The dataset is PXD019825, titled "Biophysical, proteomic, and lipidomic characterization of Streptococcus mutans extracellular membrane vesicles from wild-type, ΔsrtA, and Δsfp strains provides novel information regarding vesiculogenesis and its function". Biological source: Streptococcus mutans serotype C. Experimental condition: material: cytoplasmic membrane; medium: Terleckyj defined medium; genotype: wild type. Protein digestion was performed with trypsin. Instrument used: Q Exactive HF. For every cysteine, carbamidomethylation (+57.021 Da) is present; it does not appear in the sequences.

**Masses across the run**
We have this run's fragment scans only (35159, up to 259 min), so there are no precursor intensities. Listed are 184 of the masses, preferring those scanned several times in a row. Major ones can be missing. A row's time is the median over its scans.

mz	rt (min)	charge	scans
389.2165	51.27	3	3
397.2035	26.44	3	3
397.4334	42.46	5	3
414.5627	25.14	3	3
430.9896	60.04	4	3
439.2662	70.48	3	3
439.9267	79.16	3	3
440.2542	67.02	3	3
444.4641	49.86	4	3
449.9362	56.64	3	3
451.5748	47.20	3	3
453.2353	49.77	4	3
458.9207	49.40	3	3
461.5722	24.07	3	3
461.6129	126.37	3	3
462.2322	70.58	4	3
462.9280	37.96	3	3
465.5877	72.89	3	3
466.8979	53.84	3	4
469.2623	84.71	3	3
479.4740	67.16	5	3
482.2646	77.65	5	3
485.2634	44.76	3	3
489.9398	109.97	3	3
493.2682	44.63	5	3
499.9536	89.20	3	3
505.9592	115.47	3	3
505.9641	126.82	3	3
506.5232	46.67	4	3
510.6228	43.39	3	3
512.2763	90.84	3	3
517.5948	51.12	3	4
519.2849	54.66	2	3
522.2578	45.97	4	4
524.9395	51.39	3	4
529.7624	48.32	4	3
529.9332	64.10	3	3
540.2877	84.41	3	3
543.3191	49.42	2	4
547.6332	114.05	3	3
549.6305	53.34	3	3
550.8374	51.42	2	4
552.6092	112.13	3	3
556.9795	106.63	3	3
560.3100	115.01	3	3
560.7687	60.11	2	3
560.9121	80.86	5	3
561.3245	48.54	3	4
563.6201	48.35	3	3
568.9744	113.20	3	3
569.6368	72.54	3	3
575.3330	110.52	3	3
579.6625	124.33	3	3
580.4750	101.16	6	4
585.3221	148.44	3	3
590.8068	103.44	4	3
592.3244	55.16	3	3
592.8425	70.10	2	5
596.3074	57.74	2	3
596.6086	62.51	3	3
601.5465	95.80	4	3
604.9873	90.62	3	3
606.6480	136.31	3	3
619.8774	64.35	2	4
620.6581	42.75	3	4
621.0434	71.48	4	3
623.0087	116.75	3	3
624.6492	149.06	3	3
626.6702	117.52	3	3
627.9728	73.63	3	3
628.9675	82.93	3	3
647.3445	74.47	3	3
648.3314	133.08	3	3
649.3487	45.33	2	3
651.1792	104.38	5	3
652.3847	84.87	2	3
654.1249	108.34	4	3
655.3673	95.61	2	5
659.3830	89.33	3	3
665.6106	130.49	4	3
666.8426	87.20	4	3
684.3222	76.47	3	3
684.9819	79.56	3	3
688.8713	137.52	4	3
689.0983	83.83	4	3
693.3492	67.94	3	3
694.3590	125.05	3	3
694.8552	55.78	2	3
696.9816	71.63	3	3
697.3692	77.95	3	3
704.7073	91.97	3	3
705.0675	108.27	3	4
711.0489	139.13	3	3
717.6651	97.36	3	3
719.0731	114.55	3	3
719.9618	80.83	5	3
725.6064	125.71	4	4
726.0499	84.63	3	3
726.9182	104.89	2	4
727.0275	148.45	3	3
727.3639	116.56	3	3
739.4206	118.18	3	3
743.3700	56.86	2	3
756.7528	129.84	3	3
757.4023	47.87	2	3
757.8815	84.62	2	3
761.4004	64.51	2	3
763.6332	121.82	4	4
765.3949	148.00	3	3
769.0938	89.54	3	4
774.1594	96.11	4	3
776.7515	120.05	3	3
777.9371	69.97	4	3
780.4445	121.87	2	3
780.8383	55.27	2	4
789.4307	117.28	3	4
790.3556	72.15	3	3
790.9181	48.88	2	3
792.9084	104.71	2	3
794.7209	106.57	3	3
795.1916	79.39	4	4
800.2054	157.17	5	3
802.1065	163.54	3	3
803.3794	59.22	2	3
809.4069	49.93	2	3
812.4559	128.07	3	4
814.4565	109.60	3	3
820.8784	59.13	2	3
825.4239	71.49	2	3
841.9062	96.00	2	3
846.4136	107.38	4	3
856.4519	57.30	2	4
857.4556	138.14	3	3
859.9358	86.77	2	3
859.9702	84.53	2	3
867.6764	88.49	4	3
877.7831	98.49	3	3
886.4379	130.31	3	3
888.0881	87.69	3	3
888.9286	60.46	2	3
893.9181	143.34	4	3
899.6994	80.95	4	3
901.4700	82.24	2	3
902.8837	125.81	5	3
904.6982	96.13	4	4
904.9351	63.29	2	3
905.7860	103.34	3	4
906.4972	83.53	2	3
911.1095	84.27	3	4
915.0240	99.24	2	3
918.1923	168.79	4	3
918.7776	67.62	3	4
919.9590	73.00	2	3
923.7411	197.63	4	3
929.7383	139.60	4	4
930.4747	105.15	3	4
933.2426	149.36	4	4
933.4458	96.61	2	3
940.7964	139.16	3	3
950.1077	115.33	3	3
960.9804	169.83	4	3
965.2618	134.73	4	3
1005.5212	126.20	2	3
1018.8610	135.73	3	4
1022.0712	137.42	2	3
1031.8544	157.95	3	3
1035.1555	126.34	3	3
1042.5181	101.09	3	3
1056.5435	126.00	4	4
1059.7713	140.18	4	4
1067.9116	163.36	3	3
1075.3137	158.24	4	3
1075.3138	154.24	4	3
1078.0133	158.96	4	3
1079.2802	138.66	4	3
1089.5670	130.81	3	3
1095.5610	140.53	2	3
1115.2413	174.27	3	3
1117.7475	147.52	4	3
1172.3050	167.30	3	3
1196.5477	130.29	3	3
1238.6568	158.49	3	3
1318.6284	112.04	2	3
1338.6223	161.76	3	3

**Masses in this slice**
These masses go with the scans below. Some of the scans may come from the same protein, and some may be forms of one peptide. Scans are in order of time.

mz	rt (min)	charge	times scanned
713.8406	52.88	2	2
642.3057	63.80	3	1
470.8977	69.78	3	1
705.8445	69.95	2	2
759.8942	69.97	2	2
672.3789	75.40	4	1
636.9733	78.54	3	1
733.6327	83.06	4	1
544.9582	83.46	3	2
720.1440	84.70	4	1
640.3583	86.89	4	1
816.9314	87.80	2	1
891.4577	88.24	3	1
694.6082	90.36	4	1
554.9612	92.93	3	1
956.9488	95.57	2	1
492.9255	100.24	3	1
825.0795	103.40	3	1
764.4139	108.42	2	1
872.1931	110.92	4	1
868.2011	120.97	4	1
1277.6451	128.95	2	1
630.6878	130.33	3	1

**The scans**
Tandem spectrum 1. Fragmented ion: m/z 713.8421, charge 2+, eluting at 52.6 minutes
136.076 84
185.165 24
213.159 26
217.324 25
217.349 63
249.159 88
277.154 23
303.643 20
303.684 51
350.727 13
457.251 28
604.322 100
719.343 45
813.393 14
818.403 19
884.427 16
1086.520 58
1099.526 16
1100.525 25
What each peak is: 457.251 y4; 604.322 y5 +F; 719.343 y6 +D; 818.403 y7 +V; 277.154 b2 +YI; 249.159 a2; 136.076 immonium Y
Proposed peptides:
#1 YIANM[Oxidation]VDFPNAR [very likely, 90%]
Source protein: Trk system potassium uptake protein TrkA (trkA, Q8DSR3)

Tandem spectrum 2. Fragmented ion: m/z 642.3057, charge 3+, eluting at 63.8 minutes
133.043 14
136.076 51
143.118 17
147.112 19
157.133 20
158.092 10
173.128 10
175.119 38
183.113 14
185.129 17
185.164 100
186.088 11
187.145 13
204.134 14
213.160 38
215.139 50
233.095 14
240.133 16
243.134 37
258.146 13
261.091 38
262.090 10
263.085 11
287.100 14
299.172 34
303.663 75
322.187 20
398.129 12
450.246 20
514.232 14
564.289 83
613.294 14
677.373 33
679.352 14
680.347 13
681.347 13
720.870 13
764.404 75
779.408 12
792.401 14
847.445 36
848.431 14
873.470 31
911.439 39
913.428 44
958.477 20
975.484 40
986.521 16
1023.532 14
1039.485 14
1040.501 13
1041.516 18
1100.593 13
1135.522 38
What each peak is: 175.119 y1 +R; 322.187 y2 +F; 450.246 y3 +Q; 564.289 y4 +N; 677.373 y5 +L; 764.404 y6 +S; 911.439 y7 +M[Oxidation]; 213.160 b2 +IV; 613.294 b6; 158.092 y1-NH3; 847.445 y7-CH4SO; 185.164 a2; 287.100 int DGN; 133.043 immonium C(cam)
Proposed peptides:
#1 IVDGNNLCQM[Oxidation]SLNQFR [near certain, 99%]
Source protein: Trk system potassium uptake protein TrkA (trkA, Q8DSR3)

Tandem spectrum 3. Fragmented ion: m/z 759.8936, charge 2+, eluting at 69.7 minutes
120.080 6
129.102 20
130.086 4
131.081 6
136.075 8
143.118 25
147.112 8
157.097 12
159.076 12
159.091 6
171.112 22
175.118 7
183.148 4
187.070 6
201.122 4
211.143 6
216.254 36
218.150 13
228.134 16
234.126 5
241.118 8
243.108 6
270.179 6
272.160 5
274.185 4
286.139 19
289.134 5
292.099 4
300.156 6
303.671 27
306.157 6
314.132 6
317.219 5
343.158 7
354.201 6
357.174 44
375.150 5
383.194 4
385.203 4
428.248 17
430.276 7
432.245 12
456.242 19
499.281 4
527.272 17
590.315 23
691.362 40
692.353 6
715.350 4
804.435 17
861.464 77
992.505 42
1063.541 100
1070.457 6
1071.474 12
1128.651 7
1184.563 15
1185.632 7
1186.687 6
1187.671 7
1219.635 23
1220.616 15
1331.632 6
What each peak is: 147.112 y1 +K; 218.150 y2 +A; 317.219 y3 +V; 432.245 y4 +D; 590.315 y6 +GT; 691.362 y7 +T; 804.435 y8 +I; 861.464 y9 +G; 992.505 y10 +M; 1063.541 y11 +A; 1219.635 y13 +GV; 187.070 b2 +AD; 300.156 b3 +I; 357.174 b4 +G; 456.242 b5 +V; 527.272 b6 +A; 715.350 b8 +MG; 129.102 y1-H2O; 130.086 y1-NH3; 201.122 y2-NH3; 1184.563 b13-H2O; 159.076 a2; 272.160 a3; 428.248 a5; 143.118 int IG-CO; 157.097 int GV; 171.112 int IG; 228.134 int GVA; 270.179 int IGV; 286.139 int DIG; 375.150 int TGTD
Proposed peptides:
#1 ADIGVAMGITGTDVAK [near certain, 99%]
Source protein: Cation-transporting P-type ATPase (IGS65_000915, A0AAX1K2Q8)

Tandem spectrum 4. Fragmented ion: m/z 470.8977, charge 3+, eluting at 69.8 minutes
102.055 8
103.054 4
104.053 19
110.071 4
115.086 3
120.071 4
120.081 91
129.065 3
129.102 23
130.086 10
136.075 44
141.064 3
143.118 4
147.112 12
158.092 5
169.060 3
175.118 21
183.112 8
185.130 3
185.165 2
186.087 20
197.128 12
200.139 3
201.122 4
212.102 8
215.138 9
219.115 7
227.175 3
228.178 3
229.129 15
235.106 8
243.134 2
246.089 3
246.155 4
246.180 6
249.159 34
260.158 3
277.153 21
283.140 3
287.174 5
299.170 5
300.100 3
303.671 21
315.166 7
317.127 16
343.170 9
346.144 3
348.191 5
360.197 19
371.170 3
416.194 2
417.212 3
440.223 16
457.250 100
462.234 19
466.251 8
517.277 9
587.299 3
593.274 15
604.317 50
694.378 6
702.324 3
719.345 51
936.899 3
Relative to scan 1, this peptide measures about 16.00 Da lighter. Shared peaks include scan 1's b2, y4, y5 and y6.
What each peak is: 175.118 y1 +R; 246.155 y2 +A; 360.197 y3 +N; 457.250 y4 +P; 229.129 y4++; 604.317 y5 +F; 719.345 y6 +D; 277.153 b2 +YI; 348.191 b3 +A; 462.234 b4 +N; 593.274 b5 +M; 158.092 y1-NH3; 343.170 y3-NH3; 440.223 y4-NH3; 702.324 y6-NH3; 249.159 a2; 185.130 int IA; 186.087 int AN; 212.102 int PN; 246.089 int NM; 283.140 int PNA; 299.170 int IAN; 317.127 int ANM; 346.144 int MVD; 416.194 int ANMV; 104.053 immonium M; 120.081 immonium F; 136.075 immonium Y
Proposed peptides:
#1 YIANMVDFPNAR [near certain, 99%]
Source protein: Trk system potassium uptake protein TrkA (trkA, Q8DSR3)

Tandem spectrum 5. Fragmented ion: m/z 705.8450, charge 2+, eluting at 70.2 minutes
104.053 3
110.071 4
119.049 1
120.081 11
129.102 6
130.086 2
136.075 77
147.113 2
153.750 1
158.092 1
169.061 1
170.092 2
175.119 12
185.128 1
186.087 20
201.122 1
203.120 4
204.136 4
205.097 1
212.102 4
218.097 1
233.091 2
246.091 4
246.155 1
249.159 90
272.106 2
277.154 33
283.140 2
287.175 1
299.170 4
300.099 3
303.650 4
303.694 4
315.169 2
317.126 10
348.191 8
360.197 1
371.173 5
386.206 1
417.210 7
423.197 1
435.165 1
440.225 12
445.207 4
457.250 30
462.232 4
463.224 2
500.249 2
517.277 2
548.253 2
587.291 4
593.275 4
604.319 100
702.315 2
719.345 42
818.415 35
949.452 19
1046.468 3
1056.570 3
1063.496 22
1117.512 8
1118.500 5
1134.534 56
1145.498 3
Same neutral mass as scan 4, in a different charge state and at about the same time. Recurring here: that scan's b4, b5, y1, y2, y3, y4, y5 and y6.
What each peak is: 175.119 y1 +R; 246.155 y2 +A; 360.197 y3 +N; 457.250 y4 +P; 604.319 y5 +F; 719.345 y6 +D; 818.415 y7 +V; 949.452 y8 +M; 1063.496 y9 +N; 1134.534 y10 +A; 277.154 b2 +YI; 348.191 b3 +A; 462.232 b4 +N; 593.275 b5 +M; 158.092 y1-NH3; 440.225 y4-NH3; 587.291 y5-NH3; 702.315 y6-NH3; 1046.468 y9-NH3; 1117.512 y10-NH3; 445.207 b4-NH3; 249.159 a2; 185.128 int IA; 186.087 int AN; 212.102 int PN; 218.097 int NM-CO; 246.091 int NM; 283.140 int PNA; 299.170 int IAN; 317.126 int ANM; 104.053 immonium M; 120.081 immonium F; 136.075 immonium Y
Proposed peptides:
#1 YIANMVDFPNAR [near certain, 99%]
Source protein: Trk system potassium uptake protein TrkA (trkA, Q8DSR3)

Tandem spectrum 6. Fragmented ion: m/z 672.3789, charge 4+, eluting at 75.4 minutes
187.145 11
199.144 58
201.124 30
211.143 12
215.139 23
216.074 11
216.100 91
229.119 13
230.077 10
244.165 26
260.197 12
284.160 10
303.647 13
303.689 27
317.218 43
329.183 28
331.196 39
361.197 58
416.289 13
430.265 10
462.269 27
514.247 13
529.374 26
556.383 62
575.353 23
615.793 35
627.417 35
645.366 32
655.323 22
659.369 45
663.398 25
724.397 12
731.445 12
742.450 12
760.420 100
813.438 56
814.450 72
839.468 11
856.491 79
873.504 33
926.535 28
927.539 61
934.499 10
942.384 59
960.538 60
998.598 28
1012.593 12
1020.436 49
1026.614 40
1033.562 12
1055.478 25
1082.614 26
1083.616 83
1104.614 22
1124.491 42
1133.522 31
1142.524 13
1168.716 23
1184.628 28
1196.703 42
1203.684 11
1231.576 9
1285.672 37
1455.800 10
What each peak is: 556.383 y5; 627.417 y6 +A; 742.450 y7 +D; 856.491 y8 +N; 1012.593 y10 +GV; 1184.628 y12 +GD; 1285.672 y13 +T; 1455.800 y15 +AV; 199.144 b2 +VV; 1033.562 b10; 839.468 y8-NH3
Proposed peptides:
#1 VVTNLQALGHVVAVTGDGVNDAPALKK [very likely, 90%]
Source protein: Cation-transporting P-type ATPase (IGS65_000915, A0AAX1K2Q8)
Probably co-isolated: RVTEVLDLVGLK (2+, m/z 671.41): 260.197 y2; 317.218 y3; 416.289 y4; 529.374 y5; 926.535 b8

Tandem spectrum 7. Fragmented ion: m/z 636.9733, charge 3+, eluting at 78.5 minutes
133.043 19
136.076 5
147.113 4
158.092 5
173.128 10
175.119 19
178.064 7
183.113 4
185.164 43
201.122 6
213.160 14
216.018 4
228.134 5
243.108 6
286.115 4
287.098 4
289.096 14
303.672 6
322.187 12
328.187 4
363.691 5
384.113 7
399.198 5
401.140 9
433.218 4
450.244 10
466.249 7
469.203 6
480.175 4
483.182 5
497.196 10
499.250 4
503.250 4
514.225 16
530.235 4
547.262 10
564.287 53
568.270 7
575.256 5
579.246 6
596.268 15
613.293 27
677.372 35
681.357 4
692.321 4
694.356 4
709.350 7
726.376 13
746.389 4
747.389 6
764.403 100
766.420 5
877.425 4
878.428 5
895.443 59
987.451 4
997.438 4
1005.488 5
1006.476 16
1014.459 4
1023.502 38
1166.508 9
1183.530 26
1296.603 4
Against scan 2, this peptide measures about 16.00 Da lighter. Recurring here: that scan's b2, b6, y1, y2, y3, y4, y5 and y6. Shifted by that mass: scan 2's y7 to 895.443.
What each peak is: 175.119 y1 +R; 322.187 y2 +F; 450.244 y3 +Q; 564.287 y4 +N; 677.372 y5 +L; 764.403 y6 +S; 895.443 y7 +M; 1023.502 y8 +Q; 1183.530 y9 +C; 213.160 b2 +IV; 328.187 b3 +D; 499.250 b5 +GN; 613.293 b6 +N; 726.376 b7 +L; 1014.459 b9 +CQ; 158.092 y1-NH3; 433.218 y3-NH3; 547.262 y4-NH3; 746.389 y6-H2O; 877.425 y7-H2O; 1005.488 y8-H2O; 1006.476 y8-NH3; 503.250 y8-H2O++; 1166.508 y9-NH3; 596.268 b6-NH3; 709.350 b7-NH3; 997.438 b9-NH3; 185.164 a2; 173.128 int SL-CO; 183.113 int SL-H2O; 201.122 int SL; 228.134 int NL; 243.108 int NQ; 286.115 int GNN; 287.098 int DGN; 289.096 int CQ; 399.198 int GNNL; 401.140 int DGNN; 133.043 immonium C(cam)
Proposed peptides:
#1 IVDGNNLCQMSLNQFR [near certain, 99%]
Source protein: Trk system potassium uptake protein TrkA (trkA, Q8DSR3)

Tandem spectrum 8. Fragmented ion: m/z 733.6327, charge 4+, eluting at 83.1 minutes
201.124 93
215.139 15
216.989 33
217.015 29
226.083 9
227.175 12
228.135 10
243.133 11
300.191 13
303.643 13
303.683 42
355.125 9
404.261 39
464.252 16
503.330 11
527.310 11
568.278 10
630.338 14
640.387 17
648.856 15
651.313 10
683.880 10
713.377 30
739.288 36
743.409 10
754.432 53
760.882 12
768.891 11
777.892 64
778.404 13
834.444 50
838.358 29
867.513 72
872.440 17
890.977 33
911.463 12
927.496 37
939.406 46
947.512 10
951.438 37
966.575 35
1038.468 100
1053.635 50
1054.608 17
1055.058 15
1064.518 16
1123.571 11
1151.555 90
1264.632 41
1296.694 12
What each peak is: 404.261 y3 +TKR; 503.330 y4 +V; 640.387 y5 +H; 754.432 y6 +N; 867.513 y7 +L; 966.575 y8 +V; 1053.635 y9 +S; 527.310 y9++; 1296.694 y11 +NE; 648.856 y11++; 713.377 y12++ +E; 777.892 y13++ +E; 834.444 y14++ +I; 890.977 y15++ +L; 947.512 y16++ +I; 201.124 b2 +SL; 300.191 b3 +V; 939.406 b8; 1038.468 b9 +V; 1151.555 b10 +I; 1264.632 b11 +L; 768.891 y13-H2O++; 215.139 int IE-CO; 227.175 int IL; 228.135 int LN; 243.133 int IE
Proposed peptides:
#1 SLVEEEHDVILIEENESVLNHVTKR [near certain, 99%]
Source protein: Trk system potassium uptake protein TrkA (trkA, Q8DSR3)

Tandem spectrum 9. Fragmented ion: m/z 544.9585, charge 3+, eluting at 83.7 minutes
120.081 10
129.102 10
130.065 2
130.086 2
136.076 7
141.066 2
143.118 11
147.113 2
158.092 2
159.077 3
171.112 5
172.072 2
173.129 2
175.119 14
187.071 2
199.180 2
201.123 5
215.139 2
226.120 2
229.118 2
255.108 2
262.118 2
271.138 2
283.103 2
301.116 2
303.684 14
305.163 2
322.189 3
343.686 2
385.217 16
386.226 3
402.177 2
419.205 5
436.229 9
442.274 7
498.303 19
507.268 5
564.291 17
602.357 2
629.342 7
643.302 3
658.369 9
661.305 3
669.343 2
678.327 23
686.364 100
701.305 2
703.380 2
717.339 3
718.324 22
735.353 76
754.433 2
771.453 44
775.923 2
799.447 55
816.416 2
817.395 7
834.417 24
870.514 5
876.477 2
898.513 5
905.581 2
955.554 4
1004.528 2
What each peak is: 175.119 y1 +R; 322.189 y2 +F; 436.229 y3 +N; 507.268 y4 +A; 564.291 y5 +G; 678.327 y6 +N; 735.353 y7 +G; 834.417 y8 +V; 1004.528 y10 +GI; 385.217 b3 +RLD; 498.303 b4 +I; 629.342 b5 +M; 686.364 b6 +G; 343.686 b6++; 799.447 b7 +I; 898.513 b8 +V; 158.092 y1-NH3; 305.163 y2-NH3; 419.205 y3-NH3; 661.305 y6-NH3; 718.324 y7-NH3; 817.395 y8-NH3; 669.343 b6-NH3; 658.369 a6; 771.453 a7; 143.118 int GI-CO; 171.112 int GI; 172.072 int GN; 201.123 int LD-CO; 229.118 int LD; 262.118 int NF; 271.138 int VGN; 120.081 immonium F
Proposed peptides:
#1 RLDIMGIVGNGANFR [near certain, 99%]
Source protein: Trk system potassium uptake protein TrkA (trkA, Q8DSR3)

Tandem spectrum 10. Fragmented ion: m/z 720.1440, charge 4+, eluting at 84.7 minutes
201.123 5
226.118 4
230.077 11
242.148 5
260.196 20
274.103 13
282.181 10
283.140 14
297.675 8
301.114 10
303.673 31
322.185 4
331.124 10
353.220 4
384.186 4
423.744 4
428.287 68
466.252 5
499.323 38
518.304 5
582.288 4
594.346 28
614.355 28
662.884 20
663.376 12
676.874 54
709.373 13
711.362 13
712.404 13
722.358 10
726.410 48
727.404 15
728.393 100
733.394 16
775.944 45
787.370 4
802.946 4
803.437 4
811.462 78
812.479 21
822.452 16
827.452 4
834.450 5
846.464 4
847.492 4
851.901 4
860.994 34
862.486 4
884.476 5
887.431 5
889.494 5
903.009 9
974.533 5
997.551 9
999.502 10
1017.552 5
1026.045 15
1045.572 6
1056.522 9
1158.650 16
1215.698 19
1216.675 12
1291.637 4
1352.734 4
What each peak is: 260.196 y2 +LK; 428.287 y4 +PA; 499.323 y5 +A; 614.355 y6 +D; 728.393 y7 +N; 827.452 y8 +V; 884.476 y9 +G; 999.502 y10 +D; 1056.522 y11 +G; 518.304 b4; 733.394 b6 +TN; 423.744 b7++ +L; 974.533 b8 +Q; 1045.572 b9 +A; 1158.650 b10 +L; 1215.698 b11 +G; 1352.734 b12 +H; 676.874 b12++; 726.410 b13++ +V; 775.944 b14++ +V; 811.462 b15++ +A; 860.994 b16++ +V; 997.551 b19++ +TGD; 1026.045 b20++ +G; 711.362 y7-NH3; 802.946 b15-NH3++; 903.009 b17-NH3++; 1017.552 b20-NH3++; 201.123 int VT; 230.077 int ND; 242.148 int LQ; 274.103 int TGD; 282.181 int PAL; 301.114 int NDA; 331.124 int TGDG; 353.220 int APAL
Proposed peptides:
#1 YRVVTNLQALGHVVAVTGDGVNDAPALK [near certain, 99%]
Source protein: Cation-transporting P-type ATPase (IGS65_000915, A0AAX1K2Q8)

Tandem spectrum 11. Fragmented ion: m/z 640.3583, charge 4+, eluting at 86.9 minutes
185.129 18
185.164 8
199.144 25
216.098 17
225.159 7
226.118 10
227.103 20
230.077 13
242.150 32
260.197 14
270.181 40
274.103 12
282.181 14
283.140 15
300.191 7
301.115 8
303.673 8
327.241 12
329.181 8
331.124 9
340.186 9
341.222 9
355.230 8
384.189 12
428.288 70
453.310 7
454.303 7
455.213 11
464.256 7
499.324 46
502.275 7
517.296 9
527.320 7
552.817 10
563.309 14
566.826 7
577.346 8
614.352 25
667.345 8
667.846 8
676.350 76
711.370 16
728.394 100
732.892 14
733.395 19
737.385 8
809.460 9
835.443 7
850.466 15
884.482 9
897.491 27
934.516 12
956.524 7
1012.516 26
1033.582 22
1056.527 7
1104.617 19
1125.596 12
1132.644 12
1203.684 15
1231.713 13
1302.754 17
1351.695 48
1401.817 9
Relative to scan 6, this peptide measures about 128.08 Da lighter. Shared peaks include that scan's b2 and b10. Moved by the same mass: that scan's y6 to 499.324 (y5 here), y8 to 728.394 (y7 here), y12 to 1056.527 (y11 here).
What each peak is: 260.197 y2 +LK; 428.288 y4 +PA; 499.324 y5 +A; 614.352 y6 +D; 728.394 y7 +N; 884.482 y9 +GV; 1056.527 y11 +GD; 199.144 b2 +VV; 300.191 b3 +T; 527.320 b5 +NL; 1033.582 b10; 517.296 b10++; 1132.644 b11 +V; 566.826 b11++; 1231.713 b12 +V; 1302.754 b13 +A; 1401.817 b14 +V; 711.370 y7-NH3; 809.460 y8-H2O; 282.181 b3-H2O; 230.077 int GDG; 242.150 int ALG; 270.181 int VVA; 274.103 int TGD; 301.115 int NDA; 329.181 int TNL; 331.124 int TGDG
Proposed peptides:
#1 VVTNLQALGHVVAVTGDGVNDAPALK [very likely, 90%]
Source protein: Cation-transporting P-type ATPase (IGS65_000915, A0AAX1K2Q8)

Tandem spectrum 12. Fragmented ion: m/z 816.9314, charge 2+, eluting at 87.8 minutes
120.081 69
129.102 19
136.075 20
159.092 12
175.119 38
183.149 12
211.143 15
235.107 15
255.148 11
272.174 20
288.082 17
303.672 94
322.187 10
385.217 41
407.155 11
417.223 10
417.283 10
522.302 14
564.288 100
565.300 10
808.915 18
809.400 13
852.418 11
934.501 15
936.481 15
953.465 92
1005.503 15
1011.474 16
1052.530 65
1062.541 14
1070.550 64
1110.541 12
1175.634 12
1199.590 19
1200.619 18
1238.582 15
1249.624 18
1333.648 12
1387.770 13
The same neutral mass as scan 9, in a different charge state, but 4 min later. The peaks in common include scan 9's b3, y1, y2 and y5.
What each peak is: 175.119 y1 +R; 322.187 y2 +F; 564.288 y5 +GAN; 385.217 b3 +RLD; 120.081 immonium F
Proposed peptides:
#1 RLDIMGIVGNGANFR [very likely, 90%]
Source protein: Trk system potassium uptake protein TrkA (trkA, Q8DSR3)

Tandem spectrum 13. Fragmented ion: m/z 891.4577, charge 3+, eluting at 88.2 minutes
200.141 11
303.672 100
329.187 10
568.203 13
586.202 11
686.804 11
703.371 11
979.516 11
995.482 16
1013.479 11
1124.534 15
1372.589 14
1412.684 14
What each peak is: 703.371 y6; 979.516 y8 +YL; 200.141 b2 +AK; 329.187 b3 +E
Proposed peptides:
#1 AKETQSPIYELGQTFYLVDKGER [toss-up, 60%]
Source protein: tetrahydrofolate synthase (IGS65_003380, A0AAX1K4V4), if the peptide is right

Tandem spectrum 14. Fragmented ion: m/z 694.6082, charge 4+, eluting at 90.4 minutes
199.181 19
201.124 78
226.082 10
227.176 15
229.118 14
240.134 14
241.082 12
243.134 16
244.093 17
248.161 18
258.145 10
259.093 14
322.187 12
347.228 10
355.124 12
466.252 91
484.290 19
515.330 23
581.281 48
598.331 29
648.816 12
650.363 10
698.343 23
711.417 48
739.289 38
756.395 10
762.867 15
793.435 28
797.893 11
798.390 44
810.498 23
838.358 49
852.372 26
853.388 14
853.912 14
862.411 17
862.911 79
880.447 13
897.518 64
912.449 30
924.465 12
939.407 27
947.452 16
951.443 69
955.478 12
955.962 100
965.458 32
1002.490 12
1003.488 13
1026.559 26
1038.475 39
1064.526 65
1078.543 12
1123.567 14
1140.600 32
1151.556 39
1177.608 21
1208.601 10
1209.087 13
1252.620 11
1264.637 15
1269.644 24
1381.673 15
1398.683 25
Compared with scan 8, this peptide measures about 156.10 Da lighter. Recurring here: that scan's b2, b8, b9, b10 and b11. Moved by the same mass: that scan's y3 to 248.161 (y2 here), y4 to 347.228 (y3 here), y5 to 484.290 (y4 here), y6 to 598.331 (y5 here), y7 to 711.417 (y6 here).
What each peak is: 248.161 y2 +TK; 347.228 y3 +V; 484.290 y4 +H; 598.331 y5 +N; 711.417 y6 +L; 897.518 y8 +SV; 1026.559 y9 +E; 1140.600 y10 +N; 1269.644 y11 +E; 1398.683 y12 +E; 756.395 y13++ +I; 201.124 b2 +SL; 939.407 b8; 1038.475 b9 +V; 1151.556 b10 +I; 1264.637 b11 +L; 1123.567 y10-NH3; 1252.620 y11-NH3; 1381.673 y12-NH3
Proposed peptides:
#1 SLVEEEHDVILIEENESVLNHVTK [near certain, 99%]
Source protein: Trk system potassium uptake protein TrkA (trkA, Q8DSR3)
Probably co-isolated: ALHDNFSIKEGLMTTIHAYTGDQMVLDGPHR (5+, m/z 694.34): 322.187 b3; 466.252 y4; 581.281 y5; 793.435 y7

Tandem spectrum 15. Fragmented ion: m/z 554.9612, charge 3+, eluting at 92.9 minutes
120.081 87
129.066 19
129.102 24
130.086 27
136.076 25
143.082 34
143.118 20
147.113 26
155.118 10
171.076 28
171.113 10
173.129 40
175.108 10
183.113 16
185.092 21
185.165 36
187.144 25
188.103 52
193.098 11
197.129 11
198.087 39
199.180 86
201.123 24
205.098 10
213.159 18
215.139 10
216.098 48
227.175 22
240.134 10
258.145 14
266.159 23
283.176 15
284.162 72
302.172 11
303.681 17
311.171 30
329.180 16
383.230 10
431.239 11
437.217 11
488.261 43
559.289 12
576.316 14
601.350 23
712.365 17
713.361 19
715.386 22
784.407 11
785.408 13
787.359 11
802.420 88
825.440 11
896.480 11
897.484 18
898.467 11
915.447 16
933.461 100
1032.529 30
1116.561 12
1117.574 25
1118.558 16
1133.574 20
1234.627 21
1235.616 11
What each peak is: 147.113 y1 +K; 431.239 y3 +FH; 488.261 y4 +G; 601.350 y5 +L; 715.386 y6 +N; 802.420 y7 +S; 933.461 y8 +M; 1032.529 y9 +V; 1133.574 y10 +T; 1234.627 y11 +T; 216.098 b2 +NT; 329.180 b3 +I; 129.102 y1-H2O; 130.086 y1-NH3; 266.159 y2-H2O; 784.407 y7-H2O; 915.447 y8-H2O; 1116.561 y10-NH3; 198.087 b2-H2O; 311.171 b3-H2O; 188.103 a2; 143.118 int LG-CO; 171.113 int LG; 173.129 int VT-CO; 183.113 int VT-H2O; 185.165 int IV-CO; 187.144 int TI-CO; 197.129 int TI-H2O; 201.123 int VT; 205.098 int GF; 213.159 int IV; 215.139 int TI; 284.162 int VTT-H2O; 302.172 int VTT; 120.081 immonium F; 785.408 y7-H2O M+1
Proposed peptides:
#1 NTIVTTVMSNLGFHK as its M+1 isotope [very likely, 90%]
Source protein: Phosphoglucosamine mutase (glmM, Q8DTC6)

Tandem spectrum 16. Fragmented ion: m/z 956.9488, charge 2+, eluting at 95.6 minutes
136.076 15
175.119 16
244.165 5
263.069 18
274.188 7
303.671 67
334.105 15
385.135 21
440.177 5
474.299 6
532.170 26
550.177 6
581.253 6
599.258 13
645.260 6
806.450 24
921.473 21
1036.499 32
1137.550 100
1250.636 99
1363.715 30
What each peak is: 175.119 y1 +R; 274.188 y2 +V; 474.299 y4 +SI; 806.450 y7 +NFA; 921.473 y8 +D; 1036.499 y9 +D; 1137.550 y10 +T; 1250.636 y11 +L; 1363.715 y12 +I; 550.177 b5; 385.135 b4-H2O; 532.170 b5-H2O; 645.260 b6-H2O; 263.069 int DM[Oxidation]; 334.105 int ADM[Oxidation]
Proposed peptides:
#1 ESADM[Oxidation]ILTDDNFASIVR [near certain, 99%]
Source protein: Cation-transporting P-type ATPase (IGS65_000915, A0AAX1K2Q8)

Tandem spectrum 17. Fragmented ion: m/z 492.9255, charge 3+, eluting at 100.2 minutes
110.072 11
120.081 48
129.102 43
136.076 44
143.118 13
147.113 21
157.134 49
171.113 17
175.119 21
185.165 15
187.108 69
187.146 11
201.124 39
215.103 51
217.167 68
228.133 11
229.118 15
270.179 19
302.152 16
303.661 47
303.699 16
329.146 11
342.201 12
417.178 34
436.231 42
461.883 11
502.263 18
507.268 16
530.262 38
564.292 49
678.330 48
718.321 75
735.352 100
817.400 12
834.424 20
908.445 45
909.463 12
Relative to scan 12, the neutral mass is about 156.09 Da lighter. Recurring here: that scan's y1 and y5. Moved by the same mass: that scan's b3 to 229.118 (b2 here).
What each peak is: 175.119 y1 +R; 436.231 y3 +NF; 507.268 y4 +A; 564.292 y5 +G; 678.330 y6 +N; 735.352 y7 +G; 834.424 y8 +V; 229.118 b2 +LD; 342.201 b3 +I; 530.262 b5 +MG; 718.321 y7-NH3; 817.400 y8-NH3; 201.124 a2; 143.118 int GI-CO; 171.113 int GI; 270.179 int GIV; 302.152 int IMG; 417.178 int DIMG; 120.081 immonium F
Proposed peptides:
#1 LDIMGIVGNGANFR [near certain, 99%]
Source protein: Trk system potassium uptake protein TrkA (trkA, Q8DSR3)

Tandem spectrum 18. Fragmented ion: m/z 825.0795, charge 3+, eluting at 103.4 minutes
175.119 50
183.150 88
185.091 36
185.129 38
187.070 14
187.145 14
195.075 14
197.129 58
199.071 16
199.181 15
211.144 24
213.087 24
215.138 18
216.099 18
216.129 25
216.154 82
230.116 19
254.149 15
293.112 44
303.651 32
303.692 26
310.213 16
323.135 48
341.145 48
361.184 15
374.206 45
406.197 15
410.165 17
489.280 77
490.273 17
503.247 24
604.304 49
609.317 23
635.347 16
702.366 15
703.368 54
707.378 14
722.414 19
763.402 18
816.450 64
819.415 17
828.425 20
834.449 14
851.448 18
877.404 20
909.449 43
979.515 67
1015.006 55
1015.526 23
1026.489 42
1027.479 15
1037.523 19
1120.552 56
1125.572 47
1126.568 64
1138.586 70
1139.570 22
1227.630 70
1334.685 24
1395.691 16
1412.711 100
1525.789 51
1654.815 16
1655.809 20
What each peak is: 175.119 y1 +R; 361.184 y3 +GE; 489.280 y4 +K; 604.304 y5 +D; 703.368 y6 +V; 816.450 y7 +L; 979.515 y8 +Y; 1126.568 y9 +F; 1227.630 y10 +T; 1412.711 y12 +GQ; 1525.789 y13 +L; 763.402 y13++; 1654.815 y14 +E; 909.449 y15++ +Y; 1395.691 y12-NH3; 213.087 b2-H2O; 341.145 b3-H2O; 819.415 precursor-NH3+++; 374.206 int PIY; 406.197 int IYE; 503.247 int PIYE; 1655.809 y14 M+1
Proposed peptides:
#1 ETQSPIYELGQTFYLVDKGER [near certain, 99%]
Source protein: tetrahydrofolate synthase (IGS65_003380, A0AAX1K4V4)

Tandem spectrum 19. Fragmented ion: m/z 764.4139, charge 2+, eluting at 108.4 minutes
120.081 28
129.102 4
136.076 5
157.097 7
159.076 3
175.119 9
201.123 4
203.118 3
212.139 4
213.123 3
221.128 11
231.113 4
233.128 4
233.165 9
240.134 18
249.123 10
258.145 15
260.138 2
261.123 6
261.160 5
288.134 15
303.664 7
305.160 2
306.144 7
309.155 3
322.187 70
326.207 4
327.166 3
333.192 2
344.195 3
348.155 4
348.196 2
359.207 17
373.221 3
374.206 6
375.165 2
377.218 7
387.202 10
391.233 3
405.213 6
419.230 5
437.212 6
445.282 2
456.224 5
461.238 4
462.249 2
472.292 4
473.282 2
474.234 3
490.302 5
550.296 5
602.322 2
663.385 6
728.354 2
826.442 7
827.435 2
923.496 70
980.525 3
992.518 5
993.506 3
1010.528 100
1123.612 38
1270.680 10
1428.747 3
What each peak is: 175.119 y1 +R; 322.187 y2 +F; 437.212 y3 +D; 550.296 y4 +I; 663.385 y5 +I; 826.442 y6 +Y; 923.496 y7 +P; 462.249 y7++; 1010.528 y8 +S; 1123.612 y9 +I; 1270.680 y10 +F; 1428.747 y12 +GT; 157.097 b2 +VG; 258.145 b3 +T; 405.213 b4 +F; 305.160 y2-NH3; 992.518 y8-H2O; 993.506 y8-NH3; 240.134 b3-H2O; 387.202 b4-H2O; 129.102 a2; 377.218 a4; 159.076 int GT; 201.123 int IS; 221.128 int TF-CO; 231.113 int TF-H2O; 233.128 int PY-CO; 233.165 int FI-CO; 249.123 int TF; 261.123 int PY; 261.160 int FI; 288.134 int GTF-H2O; 306.144 int GTF; 348.155 int SPY; 374.206 int PYI; 419.230 int GTFI; 461.238 int ISPY; 120.081 immonium F; 136.076 immonium Y
Proposed peptides:
#1 VGTFISPYIIDFR [near certain, 99%]
Source protein: tetrahydrofolate synthase (IGS65_003380, A0AAX1K4V4)

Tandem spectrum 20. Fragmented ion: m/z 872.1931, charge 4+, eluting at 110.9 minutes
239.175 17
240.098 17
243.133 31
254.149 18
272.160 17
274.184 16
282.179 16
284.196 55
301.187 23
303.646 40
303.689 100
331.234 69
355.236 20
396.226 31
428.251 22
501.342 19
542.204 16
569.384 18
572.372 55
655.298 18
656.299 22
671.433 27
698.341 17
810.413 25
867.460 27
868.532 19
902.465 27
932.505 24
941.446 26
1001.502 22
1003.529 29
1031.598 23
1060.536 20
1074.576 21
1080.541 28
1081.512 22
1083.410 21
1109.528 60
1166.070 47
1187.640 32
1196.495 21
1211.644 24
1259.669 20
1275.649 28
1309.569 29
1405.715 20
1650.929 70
What each peak is: 331.234 y3 +LAK; 501.342 y5 +AV; 572.372 y6 +A; 671.433 y7 +V; 932.505 y9 +NM[Oxidation]; 1031.598 y10 +V; 1275.649 y12 +DE; 810.413 y15++ +TDK; 902.465 y17++ +AI; 1001.502 y27+++; 1309.569 b11; 655.298 b11++; 284.196 int AVL
Proposed peptides:
#1 ILEQADVQHCDIFIAITDKDEVNM[Oxidation]VAAVLAK [very likely, 90%]
Source protein: Trk system potassium uptake protein TrkA (trkA, Q8DSR3)

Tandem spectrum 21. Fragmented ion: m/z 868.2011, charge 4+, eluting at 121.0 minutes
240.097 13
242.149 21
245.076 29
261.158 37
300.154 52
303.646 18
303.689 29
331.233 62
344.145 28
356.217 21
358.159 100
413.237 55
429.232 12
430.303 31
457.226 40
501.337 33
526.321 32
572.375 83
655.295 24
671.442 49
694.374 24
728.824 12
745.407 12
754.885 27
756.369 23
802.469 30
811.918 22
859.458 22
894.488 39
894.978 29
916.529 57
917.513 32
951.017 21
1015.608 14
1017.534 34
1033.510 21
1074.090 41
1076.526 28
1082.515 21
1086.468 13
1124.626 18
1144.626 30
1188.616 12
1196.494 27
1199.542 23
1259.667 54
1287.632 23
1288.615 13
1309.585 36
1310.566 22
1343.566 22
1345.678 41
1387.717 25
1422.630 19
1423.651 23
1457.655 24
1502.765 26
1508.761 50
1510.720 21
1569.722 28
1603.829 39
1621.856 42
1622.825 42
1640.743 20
Compared with scan 20, this peptide measures about 15.97 Da lighter. Recurring here: that scan's b11, b11++, y3, y5, y6 and y7. Moved by the same mass, divided by the ion's charge: scan 20's y9 to 916.529, y10 to 1015.608, y12 to 1259.667, y17++ to 894.488.
What each peak is: 331.233 y3 +LAK; 430.303 y4 +V; 501.337 y5 +A; 572.375 y6 +A; 671.442 y7 +V; 916.529 y9 +NM; 1015.608 y10 +V; 1144.626 y11 +E; 1259.667 y12 +D; 694.374 y13++ +K; 1502.765 y14 +D; 1603.829 y15 +T; 894.488 y17++ +AI; 951.017 y18++ +I; 356.217 b3 +ILE; 1309.585 b11; 655.295 b11++; 1569.722 b13 +IF; 1033.510 b18-NH3++; 242.149 int VAA; 344.145 int DEV
Proposed peptides:
#1 ILEQADVQHCDIFIAITDKDEVNMVAAVLAK [near certain, 99%]
Source protein: Trk system potassium uptake protein TrkA (trkA, Q8DSR3)

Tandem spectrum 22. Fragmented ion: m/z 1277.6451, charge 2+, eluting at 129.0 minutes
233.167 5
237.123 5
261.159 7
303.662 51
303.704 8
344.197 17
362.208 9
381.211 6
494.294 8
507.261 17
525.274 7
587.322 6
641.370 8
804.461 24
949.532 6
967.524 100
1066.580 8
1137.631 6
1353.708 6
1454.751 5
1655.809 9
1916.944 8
What each peak is: 381.211 y3 +FSK; 494.294 y4 +L; 641.370 y5 +F; 967.524 y9; 1066.580 y10 +V; 1137.631 y11 +A; 1353.708 y13 +SE; 1454.751 y14 +T; 1655.809 y16 +SN; 1916.944 y18 +FN; 261.159 b2 +FL; 362.208 b3 +T; 525.274 b4 +Y; 949.532 y9-H2O; 344.197 b3-H2O; 507.261 b4-H2O; 233.167 a2; 587.322 int PSAAFL
Proposed peptides:
#1 FLTYIFNSNTSEAVPSAAFLFSK [near certain, 99%]
Source protein: Cation-transporting P-type ATPase (IGS65_000915, A0AAX1K2Q8)

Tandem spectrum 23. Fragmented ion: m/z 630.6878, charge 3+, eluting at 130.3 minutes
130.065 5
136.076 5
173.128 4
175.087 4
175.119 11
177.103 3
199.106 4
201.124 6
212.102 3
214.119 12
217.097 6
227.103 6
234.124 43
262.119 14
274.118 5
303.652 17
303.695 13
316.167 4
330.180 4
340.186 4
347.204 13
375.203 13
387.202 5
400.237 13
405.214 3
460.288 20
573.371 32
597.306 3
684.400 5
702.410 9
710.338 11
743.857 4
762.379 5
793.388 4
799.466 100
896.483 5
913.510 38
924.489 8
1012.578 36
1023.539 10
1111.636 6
What each peak is: 175.119 y1 +R; 347.204 y3 +TA; 460.288 y4 +L; 573.371 y5 +L; 702.410 y6 +E; 799.466 y7 +P; 400.237 y7++; 913.510 y8 +N; 1012.578 y9 +V; 1111.636 y10 +V; 262.119 b2 +NF; 375.203 b3 +L; 330.180 y3-NH3; 684.400 y6-H2O; 896.483 y8-NH3; 762.379 b7-NH3; 234.124 a2; 173.128 int SL-CO; 199.106 int PE-CO; 201.124 int SL; 212.102 int NP; 214.119 int VN; 227.103 int PE; 340.186 int PEL; 405.214 int LGFS
Proposed peptides:
#1 NFLGFSLVVNPELLTAR [near certain, 99%]
Source protein: Trk system potassium uptake protein TrkA (trkA, Q8DSR3)

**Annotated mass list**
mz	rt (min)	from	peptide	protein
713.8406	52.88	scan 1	YIANM[Oxidation]VDFPNAR	trkA
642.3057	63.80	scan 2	IVDGNNLCQM[Oxidation]SLNQFR	trkA
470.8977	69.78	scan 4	YIANMVDFPNAR	trkA
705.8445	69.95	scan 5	YIANMVDFPNAR	trkA
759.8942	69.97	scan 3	ADIGVAMGITGTDVAK	Cation-transporting P-type ATPase (A0AAX1K2Q8)
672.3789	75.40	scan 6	VVTNLQALGHVVAVTGDGVNDAPALKK	Cation-transporting P-type ATPase (A0AAX1K2Q8)
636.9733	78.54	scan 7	IVDGNNLCQMSLNQFR	trkA
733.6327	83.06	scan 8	SLVEEEHDVILIEENESVLNHVTKR	trkA
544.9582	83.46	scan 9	RLDIMGIVGNGANFR	trkA
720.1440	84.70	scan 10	YRVVTNLQALGHVVAVTGDGVNDAPALK	Cation-transporting P-type ATPase (A0AAX1K2Q8)
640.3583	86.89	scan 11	VVTNLQALGHVVAVTGDGVNDAPALK	Cation-transporting P-type ATPase (A0AAX1K2Q8)
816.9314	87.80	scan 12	RLDIMGIVGNGANFR	trkA
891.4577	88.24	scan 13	AKETQSPIYELGQTFYLVDKGER (uncertain)	tetrahydrofolate synthase (A0AAX1K4V4), if the peptide is right
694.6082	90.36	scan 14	SLVEEEHDVILIEENESVLNHVTK	trkA
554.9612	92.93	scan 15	NTIVTTVMSNLGFHK as its M+1 isotope	glmM
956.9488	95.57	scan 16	ESADM[Oxidation]ILTDDNFASIVR	Cation-transporting P-type ATPase (A0AAX1K2Q8)
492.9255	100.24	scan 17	LDIMGIVGNGANFR	trkA
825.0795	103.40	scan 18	ETQSPIYELGQTFYLVDKGER	tetrahydrofolate synthase (A0AAX1K4V4)
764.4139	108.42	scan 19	VGTFISPYIIDFR	tetrahydrofolate synthase (A0AAX1K4V4)
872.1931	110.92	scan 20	ILEQADVQHCDIFIAITDKDEVNM[Oxidation]VAAVLAK	trkA
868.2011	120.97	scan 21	ILEQADVQHCDIFIAITDKDEVNMVAAVLAK	trkA
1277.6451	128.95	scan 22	FLTYIFNSNTSEAVPSAAFLFSK	Cation-transporting P-type ATPase (A0AAX1K2Q8)
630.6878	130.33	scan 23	NFLGFSLVVNPELLTAR	trkA

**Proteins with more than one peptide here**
- Scans 1, 2, 4, 5, 7, 8, 9, 12, 14, 17, 20, 21 and 23: 8 peptides of Trk system potassium uptake protein TrkA (trkA, Q8DSR3). These scans cover residues 18-87, 112-140 and 157-172 of its 451 residues.
- Scans 3, 6, 10, 11, 16 and 22: 6 peptides of Cation-transporting P-type ATPase (IGS65_000915, A0AAX1K2Q8). These scans cover residues 639-700 and 715-737 of its 930 residues.
- Scans 18 and 19: 2 peptides of tetrahydrofolate synthase (IGS65_003380, A0AAX1K4V4). These scans cover residues 68-80 and 215-235 of its 429 residues. Scan 13 may belong here too.